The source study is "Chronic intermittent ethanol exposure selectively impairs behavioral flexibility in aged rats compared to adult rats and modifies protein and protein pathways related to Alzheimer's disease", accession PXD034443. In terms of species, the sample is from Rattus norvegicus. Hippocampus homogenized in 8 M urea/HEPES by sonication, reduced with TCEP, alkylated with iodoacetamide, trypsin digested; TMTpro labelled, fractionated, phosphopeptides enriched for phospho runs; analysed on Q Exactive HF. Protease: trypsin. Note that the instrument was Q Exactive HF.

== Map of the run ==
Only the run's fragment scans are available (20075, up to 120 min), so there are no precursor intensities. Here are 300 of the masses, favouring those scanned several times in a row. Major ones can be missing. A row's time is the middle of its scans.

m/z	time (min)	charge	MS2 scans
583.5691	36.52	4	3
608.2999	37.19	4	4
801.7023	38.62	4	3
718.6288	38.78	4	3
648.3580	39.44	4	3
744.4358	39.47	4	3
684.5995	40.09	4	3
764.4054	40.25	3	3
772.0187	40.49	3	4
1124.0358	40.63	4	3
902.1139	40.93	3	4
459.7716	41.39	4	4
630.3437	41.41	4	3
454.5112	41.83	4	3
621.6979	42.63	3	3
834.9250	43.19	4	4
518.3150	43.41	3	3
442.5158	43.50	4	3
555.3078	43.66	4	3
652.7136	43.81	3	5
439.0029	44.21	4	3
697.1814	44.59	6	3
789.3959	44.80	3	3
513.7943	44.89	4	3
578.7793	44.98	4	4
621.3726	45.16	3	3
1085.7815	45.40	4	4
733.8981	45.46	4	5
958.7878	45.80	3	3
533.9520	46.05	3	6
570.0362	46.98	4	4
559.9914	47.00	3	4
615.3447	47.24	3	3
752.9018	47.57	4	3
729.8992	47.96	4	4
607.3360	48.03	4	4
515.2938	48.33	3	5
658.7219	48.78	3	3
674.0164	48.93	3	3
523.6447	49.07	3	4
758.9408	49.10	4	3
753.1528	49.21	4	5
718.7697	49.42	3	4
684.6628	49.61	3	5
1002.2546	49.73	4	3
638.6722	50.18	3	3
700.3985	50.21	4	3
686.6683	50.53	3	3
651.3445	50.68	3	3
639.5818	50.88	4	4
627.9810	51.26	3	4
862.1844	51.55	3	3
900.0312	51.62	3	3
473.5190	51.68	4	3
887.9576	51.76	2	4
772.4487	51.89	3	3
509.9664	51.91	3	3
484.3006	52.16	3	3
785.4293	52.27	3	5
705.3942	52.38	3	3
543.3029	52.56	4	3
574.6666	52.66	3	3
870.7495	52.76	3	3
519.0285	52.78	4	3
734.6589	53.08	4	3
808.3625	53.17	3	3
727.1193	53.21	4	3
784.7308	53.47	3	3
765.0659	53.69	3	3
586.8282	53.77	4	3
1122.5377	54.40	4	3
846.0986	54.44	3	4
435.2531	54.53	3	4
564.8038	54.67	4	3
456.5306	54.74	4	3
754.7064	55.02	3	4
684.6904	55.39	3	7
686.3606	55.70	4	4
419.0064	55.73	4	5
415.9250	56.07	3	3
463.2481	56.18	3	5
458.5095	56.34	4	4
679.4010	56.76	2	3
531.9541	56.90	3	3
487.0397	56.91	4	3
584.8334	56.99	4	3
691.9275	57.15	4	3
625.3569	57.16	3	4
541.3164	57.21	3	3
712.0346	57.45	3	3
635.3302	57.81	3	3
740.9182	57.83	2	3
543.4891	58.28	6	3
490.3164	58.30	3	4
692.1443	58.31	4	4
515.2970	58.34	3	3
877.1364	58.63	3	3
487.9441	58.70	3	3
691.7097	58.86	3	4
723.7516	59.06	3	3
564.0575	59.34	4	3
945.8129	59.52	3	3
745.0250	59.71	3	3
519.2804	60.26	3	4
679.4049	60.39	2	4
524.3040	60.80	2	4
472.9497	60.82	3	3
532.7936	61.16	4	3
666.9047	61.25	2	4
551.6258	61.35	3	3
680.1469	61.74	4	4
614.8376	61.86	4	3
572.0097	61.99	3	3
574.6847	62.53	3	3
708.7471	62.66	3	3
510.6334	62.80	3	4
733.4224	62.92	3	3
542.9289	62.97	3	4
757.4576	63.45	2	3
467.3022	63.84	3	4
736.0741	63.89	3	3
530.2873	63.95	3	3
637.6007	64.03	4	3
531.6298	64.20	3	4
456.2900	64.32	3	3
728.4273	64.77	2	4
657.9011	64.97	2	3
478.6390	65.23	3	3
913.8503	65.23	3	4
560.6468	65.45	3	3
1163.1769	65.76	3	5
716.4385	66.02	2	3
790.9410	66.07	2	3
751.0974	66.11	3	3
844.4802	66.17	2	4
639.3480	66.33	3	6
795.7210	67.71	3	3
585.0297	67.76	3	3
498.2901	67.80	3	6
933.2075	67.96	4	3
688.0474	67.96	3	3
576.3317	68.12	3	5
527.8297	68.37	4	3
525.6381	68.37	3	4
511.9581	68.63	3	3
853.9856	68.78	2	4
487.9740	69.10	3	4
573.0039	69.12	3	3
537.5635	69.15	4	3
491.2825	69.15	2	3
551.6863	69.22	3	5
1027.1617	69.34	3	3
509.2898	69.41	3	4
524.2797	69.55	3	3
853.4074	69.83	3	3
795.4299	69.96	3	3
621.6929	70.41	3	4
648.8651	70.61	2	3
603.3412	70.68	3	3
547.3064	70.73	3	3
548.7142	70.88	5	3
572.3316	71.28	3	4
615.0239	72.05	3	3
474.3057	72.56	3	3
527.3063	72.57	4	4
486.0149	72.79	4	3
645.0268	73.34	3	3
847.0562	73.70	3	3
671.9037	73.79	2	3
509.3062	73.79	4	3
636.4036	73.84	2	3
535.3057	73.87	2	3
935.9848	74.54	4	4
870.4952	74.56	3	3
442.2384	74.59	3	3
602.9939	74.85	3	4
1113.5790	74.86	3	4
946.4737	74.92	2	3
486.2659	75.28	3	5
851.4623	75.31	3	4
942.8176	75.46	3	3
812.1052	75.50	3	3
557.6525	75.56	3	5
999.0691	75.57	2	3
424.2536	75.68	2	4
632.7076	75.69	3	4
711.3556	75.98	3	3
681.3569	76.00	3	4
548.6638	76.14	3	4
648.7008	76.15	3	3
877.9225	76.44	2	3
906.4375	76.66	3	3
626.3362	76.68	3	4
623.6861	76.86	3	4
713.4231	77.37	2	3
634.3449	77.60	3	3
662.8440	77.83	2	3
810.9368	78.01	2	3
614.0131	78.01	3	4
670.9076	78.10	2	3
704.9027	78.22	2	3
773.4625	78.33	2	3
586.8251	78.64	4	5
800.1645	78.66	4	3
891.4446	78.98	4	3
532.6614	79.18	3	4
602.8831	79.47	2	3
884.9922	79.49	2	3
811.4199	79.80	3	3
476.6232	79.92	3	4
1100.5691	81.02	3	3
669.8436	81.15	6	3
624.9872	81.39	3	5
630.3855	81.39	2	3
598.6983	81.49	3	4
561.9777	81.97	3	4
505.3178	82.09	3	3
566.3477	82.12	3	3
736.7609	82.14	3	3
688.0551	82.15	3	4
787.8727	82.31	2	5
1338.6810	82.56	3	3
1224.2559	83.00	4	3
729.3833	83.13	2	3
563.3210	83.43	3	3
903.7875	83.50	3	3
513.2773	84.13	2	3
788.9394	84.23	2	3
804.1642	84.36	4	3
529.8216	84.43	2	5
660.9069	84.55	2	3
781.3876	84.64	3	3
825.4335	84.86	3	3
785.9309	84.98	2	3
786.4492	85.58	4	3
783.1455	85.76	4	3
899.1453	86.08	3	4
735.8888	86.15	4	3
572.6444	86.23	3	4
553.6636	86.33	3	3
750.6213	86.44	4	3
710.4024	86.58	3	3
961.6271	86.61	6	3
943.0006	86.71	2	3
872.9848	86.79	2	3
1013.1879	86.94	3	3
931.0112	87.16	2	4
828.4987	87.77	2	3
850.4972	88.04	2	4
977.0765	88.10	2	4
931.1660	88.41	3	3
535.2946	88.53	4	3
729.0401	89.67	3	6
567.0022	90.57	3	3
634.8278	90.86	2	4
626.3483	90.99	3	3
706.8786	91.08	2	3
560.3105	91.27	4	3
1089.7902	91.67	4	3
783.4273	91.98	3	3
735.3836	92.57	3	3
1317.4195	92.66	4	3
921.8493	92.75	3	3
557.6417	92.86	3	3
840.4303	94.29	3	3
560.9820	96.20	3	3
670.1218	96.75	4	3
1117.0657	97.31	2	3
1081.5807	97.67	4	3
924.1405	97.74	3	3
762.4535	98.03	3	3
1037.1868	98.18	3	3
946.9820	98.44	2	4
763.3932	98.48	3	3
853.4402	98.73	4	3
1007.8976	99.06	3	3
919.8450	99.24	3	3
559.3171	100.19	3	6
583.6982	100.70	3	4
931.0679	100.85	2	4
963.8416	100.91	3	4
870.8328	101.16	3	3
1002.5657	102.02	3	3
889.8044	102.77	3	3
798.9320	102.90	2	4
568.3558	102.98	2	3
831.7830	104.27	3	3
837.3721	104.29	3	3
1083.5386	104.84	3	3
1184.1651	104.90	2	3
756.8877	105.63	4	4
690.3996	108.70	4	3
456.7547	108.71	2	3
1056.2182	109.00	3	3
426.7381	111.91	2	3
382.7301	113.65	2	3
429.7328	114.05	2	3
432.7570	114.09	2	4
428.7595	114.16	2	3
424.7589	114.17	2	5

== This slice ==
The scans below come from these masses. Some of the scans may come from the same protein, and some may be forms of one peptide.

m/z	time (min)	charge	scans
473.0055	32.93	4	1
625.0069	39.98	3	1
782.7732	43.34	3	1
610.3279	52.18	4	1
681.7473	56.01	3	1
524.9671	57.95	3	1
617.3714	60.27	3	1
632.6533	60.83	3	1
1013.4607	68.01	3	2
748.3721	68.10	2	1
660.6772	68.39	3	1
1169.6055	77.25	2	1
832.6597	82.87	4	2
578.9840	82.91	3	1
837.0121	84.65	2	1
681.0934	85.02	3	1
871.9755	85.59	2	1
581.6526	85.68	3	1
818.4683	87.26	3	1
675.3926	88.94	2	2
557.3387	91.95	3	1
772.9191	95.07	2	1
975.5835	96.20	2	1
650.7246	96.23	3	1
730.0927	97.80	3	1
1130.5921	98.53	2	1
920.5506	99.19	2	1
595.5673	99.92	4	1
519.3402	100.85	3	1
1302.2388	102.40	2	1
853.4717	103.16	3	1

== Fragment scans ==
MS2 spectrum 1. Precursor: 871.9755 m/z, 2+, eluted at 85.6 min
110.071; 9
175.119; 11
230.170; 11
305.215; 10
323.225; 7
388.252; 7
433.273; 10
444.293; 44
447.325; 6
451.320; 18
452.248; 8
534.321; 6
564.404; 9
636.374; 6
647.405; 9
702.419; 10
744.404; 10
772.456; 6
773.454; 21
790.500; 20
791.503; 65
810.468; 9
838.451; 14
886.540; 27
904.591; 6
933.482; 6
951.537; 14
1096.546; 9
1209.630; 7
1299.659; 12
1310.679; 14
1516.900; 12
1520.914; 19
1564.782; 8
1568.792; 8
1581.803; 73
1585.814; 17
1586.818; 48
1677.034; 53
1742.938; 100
Interpretation: [+304.2071]-QTLYTC[+57.0215]LDVGLR, near certain, 99%
Explained peaks:
- 175.119: y1
- 444.293: y4
- 933.482: y8
- 1096.546: y9
- 1209.630: y10
- 1310.679: y11
- 433.273: b1
- 534.321: b2
- 647.405: b3
- 810.468: b4
- 1299.659: b8
- 1742.938: parent
- 305.215: whole tag

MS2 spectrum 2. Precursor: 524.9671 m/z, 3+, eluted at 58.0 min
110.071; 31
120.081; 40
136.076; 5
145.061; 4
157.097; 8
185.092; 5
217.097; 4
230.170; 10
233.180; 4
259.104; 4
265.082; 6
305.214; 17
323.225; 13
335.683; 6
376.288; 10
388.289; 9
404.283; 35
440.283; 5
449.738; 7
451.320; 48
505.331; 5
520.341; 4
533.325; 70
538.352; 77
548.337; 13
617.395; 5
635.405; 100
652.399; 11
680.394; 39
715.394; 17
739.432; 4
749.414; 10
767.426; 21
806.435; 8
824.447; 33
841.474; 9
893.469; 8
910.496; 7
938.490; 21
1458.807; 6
Interpretation: [+304.2071]-VEFSGNPSK[+304.2071], near certain, 99%
Explained peaks:
- 451.320: y1
- 538.352: y2
- 635.405: y3
- 404.283: b1
- 533.325: b2
- 680.394: b3
- 767.426: b4
- 824.447: b5
- 938.490: b6
- 520.341: y2-18
- 617.395: y3-18
- 749.414: b4-18
- 806.435: b5-18
- 376.288: a1
- 505.331: a2
- 652.399: a3
- 739.432: a4
- 910.496: a6
- 145.061: internal SG
- 157.097: internal PS-28
- 185.092: internal PS
- 259.104: internal SGN
- 120.081: F immonium
- 305.214: whole tag

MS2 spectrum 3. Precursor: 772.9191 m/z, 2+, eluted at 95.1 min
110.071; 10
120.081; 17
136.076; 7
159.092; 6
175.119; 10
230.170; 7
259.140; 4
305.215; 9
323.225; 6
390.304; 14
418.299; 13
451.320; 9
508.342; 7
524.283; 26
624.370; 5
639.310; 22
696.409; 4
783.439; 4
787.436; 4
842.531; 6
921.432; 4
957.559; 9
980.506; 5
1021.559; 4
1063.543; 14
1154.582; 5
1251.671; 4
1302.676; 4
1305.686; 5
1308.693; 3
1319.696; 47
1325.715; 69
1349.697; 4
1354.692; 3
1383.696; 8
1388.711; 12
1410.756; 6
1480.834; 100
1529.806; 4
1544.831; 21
Interpretation: [+304.2071]-IM[+15.9949]LLDDFTTR, near certain, 99%
Explained peaks:
- 175.119: y1
- 524.283: y4
- 639.310: y5
- 980.506: y8
- 418.299: b1
- 1021.559: b6
- 259.140: y2-17
- 1063.543: y9-64
- 842.531: b5-64
- 957.559: b6-64
- 1251.671: b8-18
- 390.304: a1
- 1544.831: parent
- 120.081: F immonium
- 305.215: whole tag

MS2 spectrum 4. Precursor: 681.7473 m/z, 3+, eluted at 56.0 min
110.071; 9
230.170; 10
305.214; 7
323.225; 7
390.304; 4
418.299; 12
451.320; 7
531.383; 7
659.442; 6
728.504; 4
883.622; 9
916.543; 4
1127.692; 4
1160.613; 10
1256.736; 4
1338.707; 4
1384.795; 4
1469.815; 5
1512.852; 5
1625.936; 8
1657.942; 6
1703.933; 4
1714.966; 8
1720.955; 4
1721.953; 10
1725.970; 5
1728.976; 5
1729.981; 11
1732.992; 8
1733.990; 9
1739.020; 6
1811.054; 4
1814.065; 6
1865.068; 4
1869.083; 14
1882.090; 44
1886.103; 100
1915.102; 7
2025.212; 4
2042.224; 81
Interpretation: [+304.2071]-LLQQEEDK[+304.2071]K[+304.2071], near certain, 99%
Explained peaks:
- 451.320: y1
- 883.622: y2
- 1127.692: y4
- 1256.736: y5
- 1384.795: y6
- 1512.852: y7
- 1625.936: y8
- 418.299: b1
- 531.383: b2
- 659.442: b3
- 916.543: b5
- 1160.613: b7
- 390.304: a1
- 305.214: whole tag

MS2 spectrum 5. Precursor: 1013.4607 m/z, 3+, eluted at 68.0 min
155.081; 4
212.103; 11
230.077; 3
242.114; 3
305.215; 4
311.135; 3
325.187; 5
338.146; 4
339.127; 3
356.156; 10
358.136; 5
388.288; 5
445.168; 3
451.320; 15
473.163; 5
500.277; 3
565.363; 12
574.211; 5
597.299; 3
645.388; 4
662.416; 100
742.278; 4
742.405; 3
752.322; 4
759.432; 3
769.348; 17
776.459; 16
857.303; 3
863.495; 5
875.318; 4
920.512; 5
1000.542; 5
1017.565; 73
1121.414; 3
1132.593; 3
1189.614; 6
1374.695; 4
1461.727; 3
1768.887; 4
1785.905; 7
Interpretation: NDQDTWDYTNPNLSGQGDPGSNPNK[+304.2071], near certain, 99%
Explained peaks:
- 451.320: y1
- 565.363: y2
- 662.416: y3
- 776.459: y4
- 863.495: y5
- 920.512: y6
- 1017.565: y7
- 1132.593: y8
- 1189.614: y9
- 1374.695: y11
- 1461.727: y12
- 1785.905: y15
- 230.077: b2
- 358.136: b3
- 473.163: b4
- 574.211: b5
- 875.318: b7
- 645.388: y3-17
- 759.432: y4-17
- 1000.542: y7-17
- 500.277: y7-18(2+)
- 1768.887: y15-17
- 742.278: b6-18
- 857.303: b7-18
- 1121.414: b9-18
- 445.168: a4
- 155.081: internal PG
- 212.103: internal NP
- 242.114: internal PGS
- 325.187: internal PNL
- 356.156: internal PGSN
- 597.299: internal PNLSGQ
- 305.215: whole tag

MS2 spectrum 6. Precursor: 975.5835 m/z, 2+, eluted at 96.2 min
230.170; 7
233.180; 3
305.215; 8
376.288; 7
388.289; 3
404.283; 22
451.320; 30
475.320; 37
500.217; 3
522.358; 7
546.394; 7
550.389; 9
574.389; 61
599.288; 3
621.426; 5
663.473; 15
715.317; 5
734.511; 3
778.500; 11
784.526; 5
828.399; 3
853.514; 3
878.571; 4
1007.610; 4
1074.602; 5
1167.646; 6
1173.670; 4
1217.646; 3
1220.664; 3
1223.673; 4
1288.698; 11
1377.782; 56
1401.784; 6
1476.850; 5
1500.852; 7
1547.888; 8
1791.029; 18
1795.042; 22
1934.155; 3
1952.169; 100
Interpretation: [+304.2071]-VAVPLC[+57.0215]EVDLVK[+304.2071], near certain, 99%
Explained peaks:
- 451.320: y1
- 550.389: y2
- 663.473: y3
- 778.500: y4
- 404.283: b1
- 475.320: b2
- 574.389: b3
- 784.526: b5
- 376.288: a1
- 546.394: a3
- 500.217: internal PLC[+57.0215]E
- 599.288: internal PLC[+57.0215]EV
- 305.215: whole tag

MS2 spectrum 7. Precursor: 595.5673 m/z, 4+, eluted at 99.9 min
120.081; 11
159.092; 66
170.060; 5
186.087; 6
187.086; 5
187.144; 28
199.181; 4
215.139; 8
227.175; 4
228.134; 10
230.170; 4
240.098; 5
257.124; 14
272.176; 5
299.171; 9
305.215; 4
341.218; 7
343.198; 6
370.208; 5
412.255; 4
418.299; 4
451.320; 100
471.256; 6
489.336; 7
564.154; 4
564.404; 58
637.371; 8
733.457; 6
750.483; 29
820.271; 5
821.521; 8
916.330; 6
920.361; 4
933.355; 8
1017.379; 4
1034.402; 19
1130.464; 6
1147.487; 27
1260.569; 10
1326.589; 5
Interpretation: TIQQC[+57.0215]C[+57.0215]ENILLNAAWLK[+304.2071], near certain, 99%
Explained peaks:
- 451.320: y1
- 564.404: y2
- 750.483: y3
- 821.521: y4
- 215.139: b2
- 343.198: b3
- 471.256: b4
- 920.361: b7
- 1034.402: b8
- 1147.487: b9
- 1260.569: b10
- 733.457: y3-17
- 1017.379: b8-17
- 1130.464: b9-17
- 187.144: a2
- 186.087: internal NA
- 199.181: internal IL-28
- 227.175: internal IL
- 228.134: internal NI
- 257.124: internal QQ
- 299.171: internal LNA
- 341.218: internal NIL
- 370.208: internal IQQ
- 412.255: internal LLNA
- 564.154: internal C[+57.0215]C[+57.0215]EN
- 159.092: W immonium
- 305.215: whole tag

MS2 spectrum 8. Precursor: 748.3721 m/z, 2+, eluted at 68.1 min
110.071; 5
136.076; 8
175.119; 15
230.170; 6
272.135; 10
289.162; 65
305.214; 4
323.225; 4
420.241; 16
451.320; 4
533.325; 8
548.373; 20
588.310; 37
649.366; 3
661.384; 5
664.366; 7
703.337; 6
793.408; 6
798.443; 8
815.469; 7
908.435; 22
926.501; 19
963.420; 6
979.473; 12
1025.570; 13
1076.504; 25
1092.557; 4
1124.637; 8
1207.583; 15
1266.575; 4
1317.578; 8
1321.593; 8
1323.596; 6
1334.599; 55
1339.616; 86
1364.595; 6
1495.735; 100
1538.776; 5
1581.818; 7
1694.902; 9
Interpretation: [+304.2071]-DIMEDAIDNR, near certain, 99%
Explained peaks:
- 175.119: y1
- 289.162: y2
- 588.310: y5
- 703.337: y6
- 963.420: y8
- 1076.504: y9
- 420.241: b1
- 533.325: b2
- 664.366: b3
- 793.408: b4
- 908.435: b5
- 979.473: b6
- 1092.557: b7
- 1207.583: b8
- 272.135: y2-17
- 1495.735: parent
- 305.214: whole tag

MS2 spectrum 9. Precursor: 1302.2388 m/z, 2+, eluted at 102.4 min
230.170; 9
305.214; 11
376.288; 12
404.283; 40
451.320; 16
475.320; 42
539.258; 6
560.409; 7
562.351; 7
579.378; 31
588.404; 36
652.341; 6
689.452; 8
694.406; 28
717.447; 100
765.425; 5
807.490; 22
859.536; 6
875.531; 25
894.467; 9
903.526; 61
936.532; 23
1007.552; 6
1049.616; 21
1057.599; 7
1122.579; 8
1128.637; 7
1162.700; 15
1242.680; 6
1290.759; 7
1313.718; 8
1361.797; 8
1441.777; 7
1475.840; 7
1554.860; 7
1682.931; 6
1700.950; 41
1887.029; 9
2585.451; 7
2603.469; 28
Interpretation: [+304.2071]-VAIEWPGANAQLLEIDQK[+304.2071], near certain, 99%
Explained peaks:
- 451.320: y1
- 579.378: y2
- 694.406: y3
- 807.490: y4
- 936.532: y5
- 1049.616: y6
- 1162.700: y7
- 1290.759: y8
- 1361.797: y9
- 1475.840: y10
- 1700.950: y13
- 1887.029: y14
- 404.283: b1
- 475.320: b2
- 588.404: b3
- 717.447: b4
- 903.526: b5
- 1057.599: b7
- 1128.637: b8
- 1242.680: b9
- 1313.718: b10
- 1441.777: b11
- 1554.860: b12
- 562.351: y2-17
- 765.425: y11-17(2+)
- 1682.931: y13-18
- 376.288: a1
- 560.409: a3
- 689.452: a4
- 875.531: a5
- 2603.469: parent
- 539.258: internal PGANAQ
- 305.214: whole tag

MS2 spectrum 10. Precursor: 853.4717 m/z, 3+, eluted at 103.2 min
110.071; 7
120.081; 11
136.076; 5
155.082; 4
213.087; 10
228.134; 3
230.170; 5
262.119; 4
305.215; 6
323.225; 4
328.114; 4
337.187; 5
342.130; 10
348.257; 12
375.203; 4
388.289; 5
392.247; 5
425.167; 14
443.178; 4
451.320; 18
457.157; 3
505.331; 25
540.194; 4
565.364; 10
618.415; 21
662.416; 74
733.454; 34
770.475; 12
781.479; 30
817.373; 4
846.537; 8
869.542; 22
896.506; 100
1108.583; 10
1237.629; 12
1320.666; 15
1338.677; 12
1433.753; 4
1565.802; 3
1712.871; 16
Interpretation: [+304.2071]-SILYDPDETLNFIAPNK[+304.2071], near certain, 99%
Explained peaks:
- 451.320: y1
- 565.364: y2
- 662.416: y3
- 733.454: y4
- 846.537: y5
- 392.247: b1
- 505.331: b2
- 618.415: b3
- 781.479: b4
- 896.506: b5
- 1108.583: b7
- 1237.629: b8
- 1338.677: b9
- 1565.802: b11
- 1712.871: b12
- 1320.666: b9-18
- 1433.753: b10-18
- 213.087: internal DP
- 228.134: internal LN
- 262.119: internal NF
- 328.114: internal DPD
- 342.130: internal PDE
- 375.203: internal LNF
- 443.178: internal PDET
- 457.157: internal DPDE
- 120.081: F immonium
- 136.076: Y immonium
- 305.215: whole tag

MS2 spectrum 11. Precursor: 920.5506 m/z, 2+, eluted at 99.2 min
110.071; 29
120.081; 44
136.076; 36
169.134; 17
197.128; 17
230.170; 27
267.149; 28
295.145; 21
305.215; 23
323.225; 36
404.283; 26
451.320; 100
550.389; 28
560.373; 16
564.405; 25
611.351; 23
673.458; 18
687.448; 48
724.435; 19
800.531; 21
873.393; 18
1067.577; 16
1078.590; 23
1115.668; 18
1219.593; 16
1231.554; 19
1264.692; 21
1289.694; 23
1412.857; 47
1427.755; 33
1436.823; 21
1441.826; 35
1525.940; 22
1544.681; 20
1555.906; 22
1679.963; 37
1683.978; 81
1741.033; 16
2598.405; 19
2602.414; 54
Interpretation: [+304.2071]-VGVLVDEVIC[+57.0215]K[+304.2071] as its M+1 isotope, near certain, 99%
Explained peaks:
- 451.320: y1
- 611.351: y2
- 724.435: y3
- 1067.577: y6
- 404.283: b1
- 560.373: b3
- 673.458: b4
- 1115.668: b8
- 305.215: whole tag

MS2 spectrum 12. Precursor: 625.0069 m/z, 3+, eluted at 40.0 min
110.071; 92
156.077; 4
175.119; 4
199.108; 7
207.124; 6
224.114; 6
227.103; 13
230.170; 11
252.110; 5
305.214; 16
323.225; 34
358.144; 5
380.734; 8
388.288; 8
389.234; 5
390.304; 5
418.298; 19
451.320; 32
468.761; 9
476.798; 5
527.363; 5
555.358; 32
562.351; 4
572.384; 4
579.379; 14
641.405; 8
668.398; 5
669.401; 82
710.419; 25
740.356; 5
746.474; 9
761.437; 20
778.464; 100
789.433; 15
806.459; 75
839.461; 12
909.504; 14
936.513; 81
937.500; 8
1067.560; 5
Interpretation: [+304.2071]-IHNHMPEMQK[+304.2071], near certain, 99%
Explained peaks:
- 451.320: y1
- 579.379: y2
- 710.419: y3
- 839.461: y4
- 936.513: y5
- 468.761: y5(2+)
- 1067.560: y6
- 418.298: b1
- 555.358: b2
- 669.401: b3
- 806.459: b4
- 937.500: b5
- 562.351: y2-17
- 789.433: b4-17
- 390.304: a1
- 527.363: a2
- 641.405: a3
- 778.464: a4
- 909.504: a5
- 199.108: internal PE-28
- 224.114: internal HN-28
- 227.103: internal PE
- 252.110: internal HN
- 358.144: internal MPE
- 110.071: H immonium
- 305.214: whole tag

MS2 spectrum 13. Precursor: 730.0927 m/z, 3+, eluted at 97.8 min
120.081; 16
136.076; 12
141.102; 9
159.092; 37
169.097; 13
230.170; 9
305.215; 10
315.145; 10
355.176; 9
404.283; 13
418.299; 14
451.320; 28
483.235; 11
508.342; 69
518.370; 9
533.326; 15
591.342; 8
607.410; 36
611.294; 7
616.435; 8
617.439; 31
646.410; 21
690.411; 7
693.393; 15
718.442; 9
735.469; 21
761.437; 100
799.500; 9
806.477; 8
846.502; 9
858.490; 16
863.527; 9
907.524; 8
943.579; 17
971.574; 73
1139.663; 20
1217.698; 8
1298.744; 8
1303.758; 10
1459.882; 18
Interpretation: [+304.2071]-VELDPLPAWQQVGK[+304.2071], near certain, 99%
Explained peaks:
- 451.320: y1
- 508.342: y2
- 607.410: y3
- 735.469: y4
- 863.527: y5
- 1217.698: y8
- 404.283: b1
- 533.326: b2
- 646.410: b3
- 761.437: b4
- 858.490: b5
- 971.574: b6
- 1139.663: b8
- 718.442: y4-17
- 846.502: y5-17
- 943.579: a6
- 141.102: internal PA-28
- 169.097: internal PA
- 315.145: internal WQ
- 355.176: internal PAW
- 483.235: internal PAWQ
- 611.294: internal PAWQQ
- 159.092: W immonium
- 305.215: whole tag

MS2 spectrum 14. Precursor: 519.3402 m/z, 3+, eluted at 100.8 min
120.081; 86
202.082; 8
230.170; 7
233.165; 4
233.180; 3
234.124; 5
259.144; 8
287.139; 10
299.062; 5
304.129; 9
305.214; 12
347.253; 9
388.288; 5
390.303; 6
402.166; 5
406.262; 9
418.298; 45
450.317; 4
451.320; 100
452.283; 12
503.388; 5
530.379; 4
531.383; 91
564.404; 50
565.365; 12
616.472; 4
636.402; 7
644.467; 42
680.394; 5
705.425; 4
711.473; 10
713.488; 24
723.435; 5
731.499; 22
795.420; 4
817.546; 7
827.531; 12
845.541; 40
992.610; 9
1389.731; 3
Interpretation: [+304.2071]-LLISNFIK[+304.2071], likely, 80%; else [+304.2071]-LIISNFLK[+304.2071], long shot, 15%
I/L variants: identical fragment masses.
Explained peaks, taking the likeliest candidate:
- 451.320: y1
- 564.404: y2
- 711.473: y3
- 418.298: b1
- 531.383: b2
- 644.467: b3
- 731.499: b4
- 845.541: b5
- 992.610: b6
- 713.488: b4-18
- 827.531: b5-18
- 390.303: a1
- 503.388: a2
- 616.472: a3
- 817.546: a5
- 202.082: internal SN
- 120.081: F immonium
- 305.214: whole tag

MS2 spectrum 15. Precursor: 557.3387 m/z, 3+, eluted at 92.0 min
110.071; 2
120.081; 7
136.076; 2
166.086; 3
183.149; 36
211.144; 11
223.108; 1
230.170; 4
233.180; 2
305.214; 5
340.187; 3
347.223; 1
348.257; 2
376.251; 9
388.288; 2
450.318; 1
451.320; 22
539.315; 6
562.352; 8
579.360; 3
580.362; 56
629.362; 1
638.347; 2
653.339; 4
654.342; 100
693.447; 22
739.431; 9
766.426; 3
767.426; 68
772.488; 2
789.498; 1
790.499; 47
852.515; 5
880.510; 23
Interpretation: [+304.2071]-AYDLLPIEK[+304.2071], near certain, 99%
Explained peaks:
- 451.320: y1
- 580.362: y2
- 693.447: y3
- 790.499: y4
- 376.251: b1
- 539.315: b2
- 654.342: b3
- 767.426: b4
- 880.510: b5
- 562.352: y2-18
- 772.488: y4-18
- 348.257: a1
- 739.431: a4
- 852.515: a5
- 183.149: internal LP-28
- 211.144: internal LP
- 340.187: internal PIE
- 136.076: Y immonium
- 305.214: whole tag

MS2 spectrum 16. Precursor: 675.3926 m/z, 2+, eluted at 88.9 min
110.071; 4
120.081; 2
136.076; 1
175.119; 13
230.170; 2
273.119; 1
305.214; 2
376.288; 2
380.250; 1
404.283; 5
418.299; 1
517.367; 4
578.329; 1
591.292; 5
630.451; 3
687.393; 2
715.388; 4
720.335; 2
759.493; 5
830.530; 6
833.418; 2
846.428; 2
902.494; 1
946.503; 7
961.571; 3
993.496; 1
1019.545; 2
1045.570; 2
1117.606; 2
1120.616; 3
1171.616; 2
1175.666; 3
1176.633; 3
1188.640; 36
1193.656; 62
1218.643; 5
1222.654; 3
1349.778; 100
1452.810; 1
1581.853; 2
Interpretation: [+304.2071]-VLIEAMVDR, near certain, 99%
Explained peaks:
- 175.119: y1
- 591.292: y5
- 720.335: y6
- 833.418: y7
- 946.503: y8
- 404.283: b1
- 517.367: b2
- 630.451: b3
- 759.493: b4
- 830.530: b5
- 961.571: b6
- 1175.666: b8
- 273.119: y2-17
- 376.288: a1
- 1349.778: parent
- 305.214: whole tag

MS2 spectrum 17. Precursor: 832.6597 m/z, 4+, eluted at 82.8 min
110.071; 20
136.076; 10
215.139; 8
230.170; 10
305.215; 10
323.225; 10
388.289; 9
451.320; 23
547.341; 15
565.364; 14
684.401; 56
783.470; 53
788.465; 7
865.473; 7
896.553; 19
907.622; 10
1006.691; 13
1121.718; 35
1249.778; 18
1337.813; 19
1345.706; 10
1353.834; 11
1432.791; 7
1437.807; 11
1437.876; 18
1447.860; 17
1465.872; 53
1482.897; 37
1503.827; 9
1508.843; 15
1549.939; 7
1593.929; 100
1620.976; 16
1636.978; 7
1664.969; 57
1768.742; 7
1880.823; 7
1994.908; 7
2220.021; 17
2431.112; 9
Interpretation: [+304.2071]-YTNLSYIGEGAYGM[+15.9949]VC[+57.0215]SAYDNLNK[+304.2071], toss-up, 60%
Explained peaks:
- 451.320: y1
- 565.364: y2
- 1345.706: b9
- 865.473: b5-18
- 136.076: Y immonium
- 305.215: whole tag

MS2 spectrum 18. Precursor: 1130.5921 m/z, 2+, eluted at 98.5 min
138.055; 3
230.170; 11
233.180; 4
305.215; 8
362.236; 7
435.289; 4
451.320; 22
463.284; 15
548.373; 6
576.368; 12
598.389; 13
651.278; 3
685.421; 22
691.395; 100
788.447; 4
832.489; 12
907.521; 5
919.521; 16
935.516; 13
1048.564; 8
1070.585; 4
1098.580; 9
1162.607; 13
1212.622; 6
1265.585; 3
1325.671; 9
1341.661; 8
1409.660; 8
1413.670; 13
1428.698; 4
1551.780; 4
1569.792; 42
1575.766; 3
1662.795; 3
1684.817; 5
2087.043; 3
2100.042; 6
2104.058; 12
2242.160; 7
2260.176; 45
Interpretation: [+304.2071]-GTIDPFYNESFSFK[+304.2071], near certain, 99%
Explained peaks:
- 451.320: y1
- 598.389: y2
- 685.421: y3
- 832.489: y4
- 919.521: y5
- 1048.564: y6
- 1162.607: y7
- 1325.671: y8
- 1569.792: y10
- 1684.817: y11
- 362.236: b1
- 463.284: b2
- 576.368: b3
- 691.395: b4
- 788.447: b5
- 935.516: b6
- 1098.580: b7
- 1212.622: b8
- 1341.661: b9
- 1428.698: b10
- 1575.766: b11
- 1662.795: b12
- 1551.780: y10-18
- 435.289: a2
- 548.373: a3
- 907.521: a6
- 1070.585: a7
- 2260.176: parent
- 651.278: internal PFYNE
- 305.215: whole tag

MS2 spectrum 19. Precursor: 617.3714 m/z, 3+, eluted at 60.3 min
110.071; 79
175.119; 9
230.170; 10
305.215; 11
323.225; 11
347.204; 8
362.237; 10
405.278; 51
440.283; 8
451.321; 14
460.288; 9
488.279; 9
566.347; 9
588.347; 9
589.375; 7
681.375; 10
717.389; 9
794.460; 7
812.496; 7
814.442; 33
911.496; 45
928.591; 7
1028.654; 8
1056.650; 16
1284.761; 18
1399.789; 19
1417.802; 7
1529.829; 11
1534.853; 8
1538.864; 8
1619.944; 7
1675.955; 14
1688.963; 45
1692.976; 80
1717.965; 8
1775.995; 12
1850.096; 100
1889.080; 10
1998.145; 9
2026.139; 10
Interpretation: [+304.2071]-RPTLGVQLDDK[+304.2071], very likely, 90%
Explained peaks:
- 451.321: y1
- 566.347: y2
- 681.375: y3
- 794.460: y4
- 928.591: b6
- 1056.650: b7
- 1284.761: b9
- 1399.789: b10
- 812.496: b5-17
- 1028.654: a7
- 1850.096: parent
- 305.215: whole tag

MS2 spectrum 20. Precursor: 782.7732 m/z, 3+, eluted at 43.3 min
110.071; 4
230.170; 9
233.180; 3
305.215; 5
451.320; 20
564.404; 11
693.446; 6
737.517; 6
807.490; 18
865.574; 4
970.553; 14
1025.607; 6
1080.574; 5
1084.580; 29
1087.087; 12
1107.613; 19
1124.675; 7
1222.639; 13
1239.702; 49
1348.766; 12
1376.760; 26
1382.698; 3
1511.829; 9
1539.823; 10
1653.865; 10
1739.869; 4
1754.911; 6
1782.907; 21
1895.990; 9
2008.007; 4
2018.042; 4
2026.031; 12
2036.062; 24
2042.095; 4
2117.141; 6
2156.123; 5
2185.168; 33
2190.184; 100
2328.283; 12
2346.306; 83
Interpretation: [+304.2071]-K[+304.2071]QC[+57.0215]VDHYNEIK[+304.2071], near certain, 99%
Explained peaks:
- 451.320: y1
- 564.404: y2
- 693.446: y3
- 807.490: y4
- 970.553: y5
- 1107.613: y6
- 1222.639: y7
- 737.517: b1
- 865.574: b2
- 1025.607: b3
- 1124.675: b4
- 1239.702: b5
- 1376.760: b6
- 1539.823: b7
- 1653.865: b8
- 1782.907: b9
- 1895.990: b10
- 1348.766: a6
- 1511.829: a7
- 1754.911: a9
- 2346.306: parent
- 110.071: H immonium
- 305.215: whole tag

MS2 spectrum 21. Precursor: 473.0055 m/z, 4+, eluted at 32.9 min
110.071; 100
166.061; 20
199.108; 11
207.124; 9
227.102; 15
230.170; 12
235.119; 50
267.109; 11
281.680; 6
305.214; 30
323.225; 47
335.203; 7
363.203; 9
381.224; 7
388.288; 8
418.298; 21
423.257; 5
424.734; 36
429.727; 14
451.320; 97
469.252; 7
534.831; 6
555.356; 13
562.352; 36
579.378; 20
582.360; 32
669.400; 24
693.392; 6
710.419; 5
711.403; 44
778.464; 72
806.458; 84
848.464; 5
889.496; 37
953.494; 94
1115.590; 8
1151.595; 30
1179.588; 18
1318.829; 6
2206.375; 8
Compared with scan 12, this peptide measures about 15.99 Da heavier. Recurring here: scan 12's b1, b2, b3, b4, y1, y2 and y3. Shifted by that mass: that scan's b5 to 953.494.
Interpretation: [+304.2071]-IHNHM[+15.9949]PEMQK[+304.2071], near certain, 99%
Explained peaks:
- 451.320: y1
- 579.378: y2
- 710.419: y3
- 418.298: b1
- 555.356: b2
- 669.400: b3
- 335.203: b3(2+)
- 806.458: b4
- 953.494: b5
- 1179.588: b7
- 562.352: y2-17
- 281.680: y2-17(2+)
- 693.392: y3-17
- 889.496: b5-64
- 1115.590: b7-64
- 778.464: a4
- 1151.595: a7
- 199.108: internal PE-28
- 227.102: internal PE
- 110.071: H immonium
- 305.214: whole tag

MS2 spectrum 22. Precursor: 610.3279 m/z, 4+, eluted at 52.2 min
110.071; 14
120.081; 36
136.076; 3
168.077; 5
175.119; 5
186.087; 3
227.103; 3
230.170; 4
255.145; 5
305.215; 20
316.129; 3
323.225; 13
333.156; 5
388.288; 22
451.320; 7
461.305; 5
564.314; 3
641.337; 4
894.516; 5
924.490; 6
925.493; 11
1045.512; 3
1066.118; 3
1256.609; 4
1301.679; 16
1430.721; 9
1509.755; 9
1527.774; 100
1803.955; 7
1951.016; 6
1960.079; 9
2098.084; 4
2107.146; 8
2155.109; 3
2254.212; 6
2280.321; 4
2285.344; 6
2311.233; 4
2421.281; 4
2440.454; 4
Interpretation: QGFFK[+304.2071]PEYGRPSVSAPNPR, very likely, 90%
Explained peaks:
- 175.119: y1
- 641.337: y6
- 924.490: y9
- 186.087: b2
- 333.156: b3
- 1301.679: b8
- 255.145: y2-17
- 1509.755: y14-17
- 168.077: b2-18
- 316.129: b3-17
- 894.516: b5-18
- 120.081: F immonium
- 136.076: Y immonium
- 305.215: whole tag

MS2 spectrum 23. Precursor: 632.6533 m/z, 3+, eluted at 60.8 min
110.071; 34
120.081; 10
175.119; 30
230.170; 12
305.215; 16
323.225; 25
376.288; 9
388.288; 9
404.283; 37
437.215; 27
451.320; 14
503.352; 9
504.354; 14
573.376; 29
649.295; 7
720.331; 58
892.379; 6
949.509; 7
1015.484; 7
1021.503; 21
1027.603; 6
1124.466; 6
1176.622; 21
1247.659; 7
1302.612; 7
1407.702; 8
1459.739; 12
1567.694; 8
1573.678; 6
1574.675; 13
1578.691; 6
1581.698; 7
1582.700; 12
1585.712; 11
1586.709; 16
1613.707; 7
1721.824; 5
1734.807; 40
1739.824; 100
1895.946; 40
Interpretation: unidentified

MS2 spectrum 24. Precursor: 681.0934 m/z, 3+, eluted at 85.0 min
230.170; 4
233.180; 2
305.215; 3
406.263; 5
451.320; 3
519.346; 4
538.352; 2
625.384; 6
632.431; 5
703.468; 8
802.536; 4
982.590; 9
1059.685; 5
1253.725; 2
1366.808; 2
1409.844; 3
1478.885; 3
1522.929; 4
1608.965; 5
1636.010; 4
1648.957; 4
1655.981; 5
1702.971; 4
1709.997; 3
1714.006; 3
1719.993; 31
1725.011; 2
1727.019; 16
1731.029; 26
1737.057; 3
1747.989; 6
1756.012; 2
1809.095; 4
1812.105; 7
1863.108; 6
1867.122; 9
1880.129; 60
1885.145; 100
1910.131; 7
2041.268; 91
Interpretation: [+304.2071]-TLLAVTRPFISSK[+304.2071], likely, 75%; else [+304.2071]-TILAVTRPFISSK[+304.2071], long shot, 15%
I/L variants: identical fragment masses.
Explained peaks, taking the likeliest candidate:
- 451.320: y1
- 538.352: y2
- 625.384: y3
- 982.590: y6
- 1409.844: y10
- 1522.929: y11
- 1636.010: y12
- 406.263: b1
- 519.346: b2
- 632.431: b3
- 703.468: b4
- 802.536: b5
- 1059.685: b7
- 2041.268: parent
- 305.215: whole tag

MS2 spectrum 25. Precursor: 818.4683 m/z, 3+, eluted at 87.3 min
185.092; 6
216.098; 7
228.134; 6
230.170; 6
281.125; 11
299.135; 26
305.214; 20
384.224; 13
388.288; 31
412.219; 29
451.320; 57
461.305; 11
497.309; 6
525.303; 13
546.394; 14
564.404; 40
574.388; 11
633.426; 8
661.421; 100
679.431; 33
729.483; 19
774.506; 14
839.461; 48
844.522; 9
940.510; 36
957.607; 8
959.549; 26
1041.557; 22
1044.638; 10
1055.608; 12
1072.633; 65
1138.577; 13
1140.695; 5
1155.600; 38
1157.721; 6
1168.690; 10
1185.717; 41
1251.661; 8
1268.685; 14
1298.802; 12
Interpretation: DLK[+304.2071]PSNLLLNTTC[+57.0215]DLK[+304.2071], likely, 65%; else DLK[+304.2071]PSNLLINTTC[+57.0215]DLK[+304.2071], long shot, 30%
I/L variants: identical fragment masses.
Explained peaks, taking the likeliest candidate:
- 451.320: y1
- 564.404: y2
- 679.431: y3
- 839.461: y4
- 940.510: y5
- 1041.557: y6
- 1155.600: y7
- 1268.685: y8
- 661.421: b3
- 959.549: b6
- 1072.633: b7
- 1185.717: b8
- 1298.802: b9
- 546.394: y2-18
- 1138.577: y7-17
- 1251.661: y8-17
- 1055.608: b7-17
- 1168.690: b8-17
- 633.426: a3
- 1044.638: a7
- 1157.721: a8
- 185.092: internal PS
- 216.098: internal NT
- 228.134: internal NL
- 281.125: internal PSN-18
- 299.135: internal PSN
- 412.219: internal PSNL
- 525.303: internal PSNLL
- 305.214: whole tag

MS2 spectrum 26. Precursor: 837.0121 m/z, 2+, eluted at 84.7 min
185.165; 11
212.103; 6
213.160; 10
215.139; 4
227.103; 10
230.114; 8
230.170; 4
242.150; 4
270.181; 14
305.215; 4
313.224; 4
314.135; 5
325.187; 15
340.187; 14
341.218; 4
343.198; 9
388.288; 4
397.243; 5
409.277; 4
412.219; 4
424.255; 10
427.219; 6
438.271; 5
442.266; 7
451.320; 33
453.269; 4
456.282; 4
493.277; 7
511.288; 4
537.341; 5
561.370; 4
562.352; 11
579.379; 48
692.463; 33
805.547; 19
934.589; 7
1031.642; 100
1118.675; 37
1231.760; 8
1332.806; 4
Interpretation: VLGATLSPELIQK[+304.2071], near certain, 99%
Explained peaks:
- 451.320: y1
- 579.379: y2
- 692.463: y3
- 805.547: y4
- 934.589: y5
- 1031.642: y6
- 1118.675: y7
- 1231.760: y8
- 1332.806: y9
- 213.160: b2
- 270.181: b3
- 341.218: b4
- 442.266: b5
- 561.370: y2-18
- 562.352: y2-17
- 424.255: b5-18
- 537.341: b6-18
- 185.165: a2
- 313.224: a4
- 212.103: internal GAT-18
- 215.139: internal TL
- 227.103: internal PE
- 230.114: internal GAT
- 242.150: internal IQ
- 314.135: internal SPE
- 340.187: internal PEL
- 343.198: internal LGAT
- 427.219: internal LSPE
- 453.269: internal PELI
- 305.215: whole tag

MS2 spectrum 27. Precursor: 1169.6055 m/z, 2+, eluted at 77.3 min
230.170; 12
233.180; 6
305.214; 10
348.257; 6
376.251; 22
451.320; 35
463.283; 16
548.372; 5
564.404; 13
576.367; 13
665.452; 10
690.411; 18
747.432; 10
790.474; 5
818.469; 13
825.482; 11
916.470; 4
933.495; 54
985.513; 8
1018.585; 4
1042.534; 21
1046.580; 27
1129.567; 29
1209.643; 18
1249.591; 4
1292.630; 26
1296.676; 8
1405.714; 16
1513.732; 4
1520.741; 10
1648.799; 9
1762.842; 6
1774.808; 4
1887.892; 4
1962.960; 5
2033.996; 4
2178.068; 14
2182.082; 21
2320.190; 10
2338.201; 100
Interpretation: [+304.2071]-ASLNGADIYSGC[+57.0215]C[+57.0215]TLK[+304.2071], near certain, 99%
Explained peaks:
- 451.320: y1
- 564.404: y2
- 665.452: y3
- 825.482: y4
- 985.513: y5
- 1042.534: y6
- 1129.567: y7
- 1292.630: y8
- 1405.714: y9
- 1520.741: y10
- 1648.799: y12
- 1762.842: y13
- 1962.960: y15
- 376.251: b1
- 463.283: b2
- 576.367: b3
- 690.411: b4
- 747.432: b5
- 818.469: b6
- 933.495: b7
- 1046.580: b8
- 1209.643: b9
- 1296.676: b10
- 1513.732: b12
- 1774.808: b14
- 1887.892: b15
- 916.470: b7-17
- 348.257: a1
- 548.372: a3
- 790.474: a6
- 1018.585: a8
- 2338.201: parent
- 305.214: whole tag

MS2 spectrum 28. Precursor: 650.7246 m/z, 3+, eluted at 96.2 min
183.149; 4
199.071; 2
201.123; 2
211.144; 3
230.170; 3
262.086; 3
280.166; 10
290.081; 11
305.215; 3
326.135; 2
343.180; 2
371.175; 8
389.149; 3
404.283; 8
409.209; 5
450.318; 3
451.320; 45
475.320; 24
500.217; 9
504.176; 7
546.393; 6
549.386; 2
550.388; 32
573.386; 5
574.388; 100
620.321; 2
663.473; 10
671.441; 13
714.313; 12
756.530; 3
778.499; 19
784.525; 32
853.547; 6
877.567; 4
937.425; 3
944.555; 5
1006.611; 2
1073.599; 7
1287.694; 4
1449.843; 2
Same neutral mass as scan 6, in a different charge state and at about the same time. Recurring here: that scan's b1, b2, b3, b5, y1, y2, y3 and y4.
Interpretation: [+304.2071]-VAVPLC[+57.0215]EVDLVK[+304.2071], near certain, 99%
Explained peaks:
- 451.320: y1
- 550.388: y2
- 663.473: y3
- 778.499: y4
- 877.567: y5
- 1006.611: y6
- 404.283: b1
- 475.320: b2
- 574.388: b3
- 671.441: b4
- 784.525: b5
- 944.555: b6
- 1073.599: b7
- 1287.694: b9
- 546.393: a3
- 756.530: a5
- 183.149: internal PL-28
- 211.144: internal PL
- 262.086: internal C[+57.0215]E-28
- 290.081: internal C[+57.0215]E
- 371.175: internal PLC[+57.0215]
- 389.149: internal C[+57.0215]EV
- 500.217: internal PLC[+57.0215]E
- 504.176: internal C[+57.0215]EVD
- 714.313: internal PLC[+57.0215]EVD
- 305.215: whole tag

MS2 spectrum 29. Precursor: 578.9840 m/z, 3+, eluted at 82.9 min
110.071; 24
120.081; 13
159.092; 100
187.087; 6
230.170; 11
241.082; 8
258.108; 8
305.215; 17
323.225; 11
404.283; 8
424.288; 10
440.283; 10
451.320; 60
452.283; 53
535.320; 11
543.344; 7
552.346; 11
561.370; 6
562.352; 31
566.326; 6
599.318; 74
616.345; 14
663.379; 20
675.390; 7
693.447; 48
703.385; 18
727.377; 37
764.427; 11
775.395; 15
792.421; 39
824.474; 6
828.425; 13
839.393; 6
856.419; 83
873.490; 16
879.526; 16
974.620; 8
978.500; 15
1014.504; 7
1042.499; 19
Interpretation: [+304.2071]-FM[+15.9949]QEWLEK[+304.2071], near certain, 99%
Explained peaks:
- 451.320: y1
- 693.447: y3
- 879.526: y4
- 452.283: b1
- 599.318: b2
- 727.377: b3
- 856.419: b4
- 1042.499: b5
- 562.352: y2-18
- 535.320: b2-64
- 663.379: b3-64
- 792.421: b4-64
- 839.393: b4-17
- 978.500: b5-64
- 424.288: a1
- 828.425: a4
- 1014.504: a5
- 258.108: internal QE
- 120.081: F immonium
- 159.092: W immonium
- 305.215: whole tag

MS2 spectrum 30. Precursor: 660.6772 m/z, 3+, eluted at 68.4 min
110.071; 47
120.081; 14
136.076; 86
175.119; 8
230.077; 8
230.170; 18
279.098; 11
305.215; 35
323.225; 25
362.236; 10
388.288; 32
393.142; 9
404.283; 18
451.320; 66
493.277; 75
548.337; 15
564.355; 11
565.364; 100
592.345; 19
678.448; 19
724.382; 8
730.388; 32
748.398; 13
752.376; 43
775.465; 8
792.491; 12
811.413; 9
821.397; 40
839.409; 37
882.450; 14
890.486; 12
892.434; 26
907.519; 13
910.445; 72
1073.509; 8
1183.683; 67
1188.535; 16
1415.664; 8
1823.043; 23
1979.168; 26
Interpretation: [+304.2071]-GMVC[+57.0215]SAYDNLNK[+304.2071], near certain, 99%
Explained peaks:
- 451.320: y1
- 565.364: y2
- 678.448: y3
- 792.491: y4
- 907.519: y5
- 362.236: b1
- 493.277: b2
- 592.345: b3
- 752.376: b4
- 839.409: b5
- 910.445: b6
- 1073.509: b7
- 1188.535: b8
- 1415.664: b10
- 548.337: y2-17
- 775.465: y4-17
- 890.486: y5-17
- 821.397: b5-18
- 892.434: b6-18
- 564.355: a3
- 724.382: a4
- 811.413: a5
- 882.450: a6
- 230.077: internal DN
- 279.098: internal YD
- 393.142: internal YDN
- 136.076: Y immonium
- 305.215: whole tag

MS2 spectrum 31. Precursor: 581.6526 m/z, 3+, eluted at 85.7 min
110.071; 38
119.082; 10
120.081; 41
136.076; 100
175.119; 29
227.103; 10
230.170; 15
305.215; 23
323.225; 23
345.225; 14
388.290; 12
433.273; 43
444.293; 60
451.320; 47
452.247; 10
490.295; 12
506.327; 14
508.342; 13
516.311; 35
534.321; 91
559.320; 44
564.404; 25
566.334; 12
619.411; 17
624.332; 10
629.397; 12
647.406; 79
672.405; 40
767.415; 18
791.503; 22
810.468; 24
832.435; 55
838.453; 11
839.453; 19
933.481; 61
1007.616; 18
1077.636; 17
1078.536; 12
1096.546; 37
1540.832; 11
The same neutral mass as scan 1, at another charge and at about the same time. Shared peaks include scan 1's b1, b2, b3, b4, y1, y4, y8 and y9.
Interpretation: [+304.2071]-QTLYTC[+57.0215]LDVGLR, near certain, 99%
Explained peaks:
- 175.119: y1
- 345.225: y3
- 444.293: y4
- 559.320: y5
- 672.405: y6
- 832.435: y7
- 933.481: y8
- 1096.546: y9
- 433.273: b1
- 534.321: b2
- 647.406: b3
- 810.468: b4
- 1078.536: y9-18
- 516.311: b2-18
- 629.397: b3-18
- 506.327: a2
- 619.411: a3
- 136.076: Y immonium
- 305.215: whole tag

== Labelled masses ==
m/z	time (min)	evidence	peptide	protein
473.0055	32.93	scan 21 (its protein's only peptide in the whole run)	[+304.2071]-IHNHM[+15.9949]PEMQK[+304.2071]	Oxa1l (rests on one peptide)
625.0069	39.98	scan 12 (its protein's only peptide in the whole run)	[+304.2071]-IHNHMPEMQK[+304.2071]	Oxa1l (rests on one peptide)
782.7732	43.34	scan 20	[+304.2071]-K[+304.2071]QC[+57.0215]VDHYNEIK[+304.2071]	Ndufa10
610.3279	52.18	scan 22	QGFFK[+304.2071]PEYGRPSVSAPNPR	Vars1
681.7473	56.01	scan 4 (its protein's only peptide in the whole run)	[+304.2071]-LLQQEEDK[+304.2071]K[+304.2071]	Dync2h1 (rests on one peptide)
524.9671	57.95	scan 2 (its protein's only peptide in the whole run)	[+304.2071]-VEFSGNPSK[+304.2071]	Scn2b (rests on one peptide)
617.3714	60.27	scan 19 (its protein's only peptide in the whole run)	[+304.2071]-RPTLGVQLDDK[+304.2071]	Thoc5 (rests on one peptide)
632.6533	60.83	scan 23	not assigned	-
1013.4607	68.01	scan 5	NDQDTWDYTNPNLSGQGDPGSNPNK[+304.2071]	Hnrnpl
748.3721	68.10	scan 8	[+304.2071]-DIMEDAIDNR	Stxbp3
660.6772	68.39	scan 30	[+304.2071]-GMVC[+57.0215]SAYDNLNK[+304.2071]	Mapk1
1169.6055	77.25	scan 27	[+304.2071]-ASLNGADIYSGC[+57.0215]C[+57.0215]TLK[+304.2071]	Hnrnpl
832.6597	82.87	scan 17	[+304.2071]-YTNLSYIGEGAYGM[+15.9949]VC[+57.0215]SAYDNLNK[+304.2071] (uncertain)	Mapk1, if the peptide is right
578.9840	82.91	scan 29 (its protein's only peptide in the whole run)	[+304.2071]-FM[+15.9949]QEWLEK[+304.2071]	Acyp1 (rests on one peptide)
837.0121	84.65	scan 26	VLGATLSPELIQK[+304.2071]	Npepps
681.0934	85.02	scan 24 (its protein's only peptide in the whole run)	[+304.2071]-TLLAVTRPFISSK[+304.2071] (I or L uncertain)	Prune2 (rests on one peptide)
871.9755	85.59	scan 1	[+304.2071]-QTLYTC[+57.0215]LDVGLR	Vars1
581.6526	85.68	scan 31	[+304.2071]-QTLYTC[+57.0215]LDVGLR	Vars1
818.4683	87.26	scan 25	DLK[+304.2071]PSNLLLNTTC[+57.0215]DLK[+304.2071] (I or L uncertain)	Mapk1 (or a close relative)
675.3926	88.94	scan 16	[+304.2071]-VLIEAMVDR	Asl
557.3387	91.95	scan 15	[+304.2071]-AYDLLPIEK[+304.2071]	Stxbp3
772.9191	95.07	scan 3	[+304.2071]-IM[+15.9949]LLDDFTTR	Stxbp3
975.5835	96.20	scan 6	[+304.2071]-VAVPLC[+57.0215]EVDLVK[+304.2071]	Syt17
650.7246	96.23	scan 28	[+304.2071]-VAVPLC[+57.0215]EVDLVK[+304.2071]	Syt17
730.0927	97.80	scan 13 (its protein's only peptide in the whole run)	[+304.2071]-VELDPLPAWQQVGK[+304.2071]	Icam1 (rests on one peptide)
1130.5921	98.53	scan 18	[+304.2071]-GTIDPFYNESFSFK[+304.2071]	Syt17
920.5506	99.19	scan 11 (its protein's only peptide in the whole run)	[+304.2071]-VGVLVDEVIC[+57.0215]K[+304.2071] as its M+1 isotope	Slitrk5 (rests on one peptide)
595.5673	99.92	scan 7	TIQQC[+57.0215]C[+57.0215]ENILLNAAWLK[+304.2071]	Npepps
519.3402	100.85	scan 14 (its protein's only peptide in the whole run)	[+304.2071]-LLISNFIK[+304.2071] (I or L uncertain)	Upp2 (rests on one peptide)
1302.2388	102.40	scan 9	[+304.2071]-VAIEWPGANAQLLEIDQK[+304.2071]	Elmo2
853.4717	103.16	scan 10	[+304.2071]-SILYDPDETLNFIAPNK[+304.2071]	Elmo2

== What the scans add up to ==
- Scans 1, 22 and 31: 2 peptides of Valine--tRNA ligase (Vars1, Q04462). These scans cover residues 316-334 and 1047-1058 of its 1264 residues.
- Scans 3, 8 and 15: 3 peptides of Syntaxin binding protein 3 (Stxbp3, Q99PV2). These scans cover residues 34-43, 258-266 and 480-489 of its 593 residues.
- Scans 5 and 27: 2 peptides of Heterogeneous nuclear ribonucleoprotein L (Hnrnpl, F1LQ48). These scans cover residues 246-261 and 275-299 of its 623 residues.
- Scans 6, 18 and 28: 2 peptides of Synaptotagmin-17 (Syt17, Q62807). These scans cover residues 293-304 and 382-395 of its 474 residues.
- Scans 7 and 26: 2 peptides of Aminopeptidase (Npepps, F1M9V7). These scans cover residues 783-795 and 884-900 of its 920 residues.
- Scans 9 and 10: 2 peptides of Engulfment and cell motility 2 (Elmo2, A0A8I6G6K9). These scans cover residues 24-41 and 650-666 of its 734 residues.
- Scans 25 and 30: 2 peptides of Mitogen-activated protein kinase 1 (Mapk1, P63086). These scans cover residues 35-46 and 147-162 of its 358 residues. 1 of the peptides could also come from a close relative. Scan 17 may belong here too.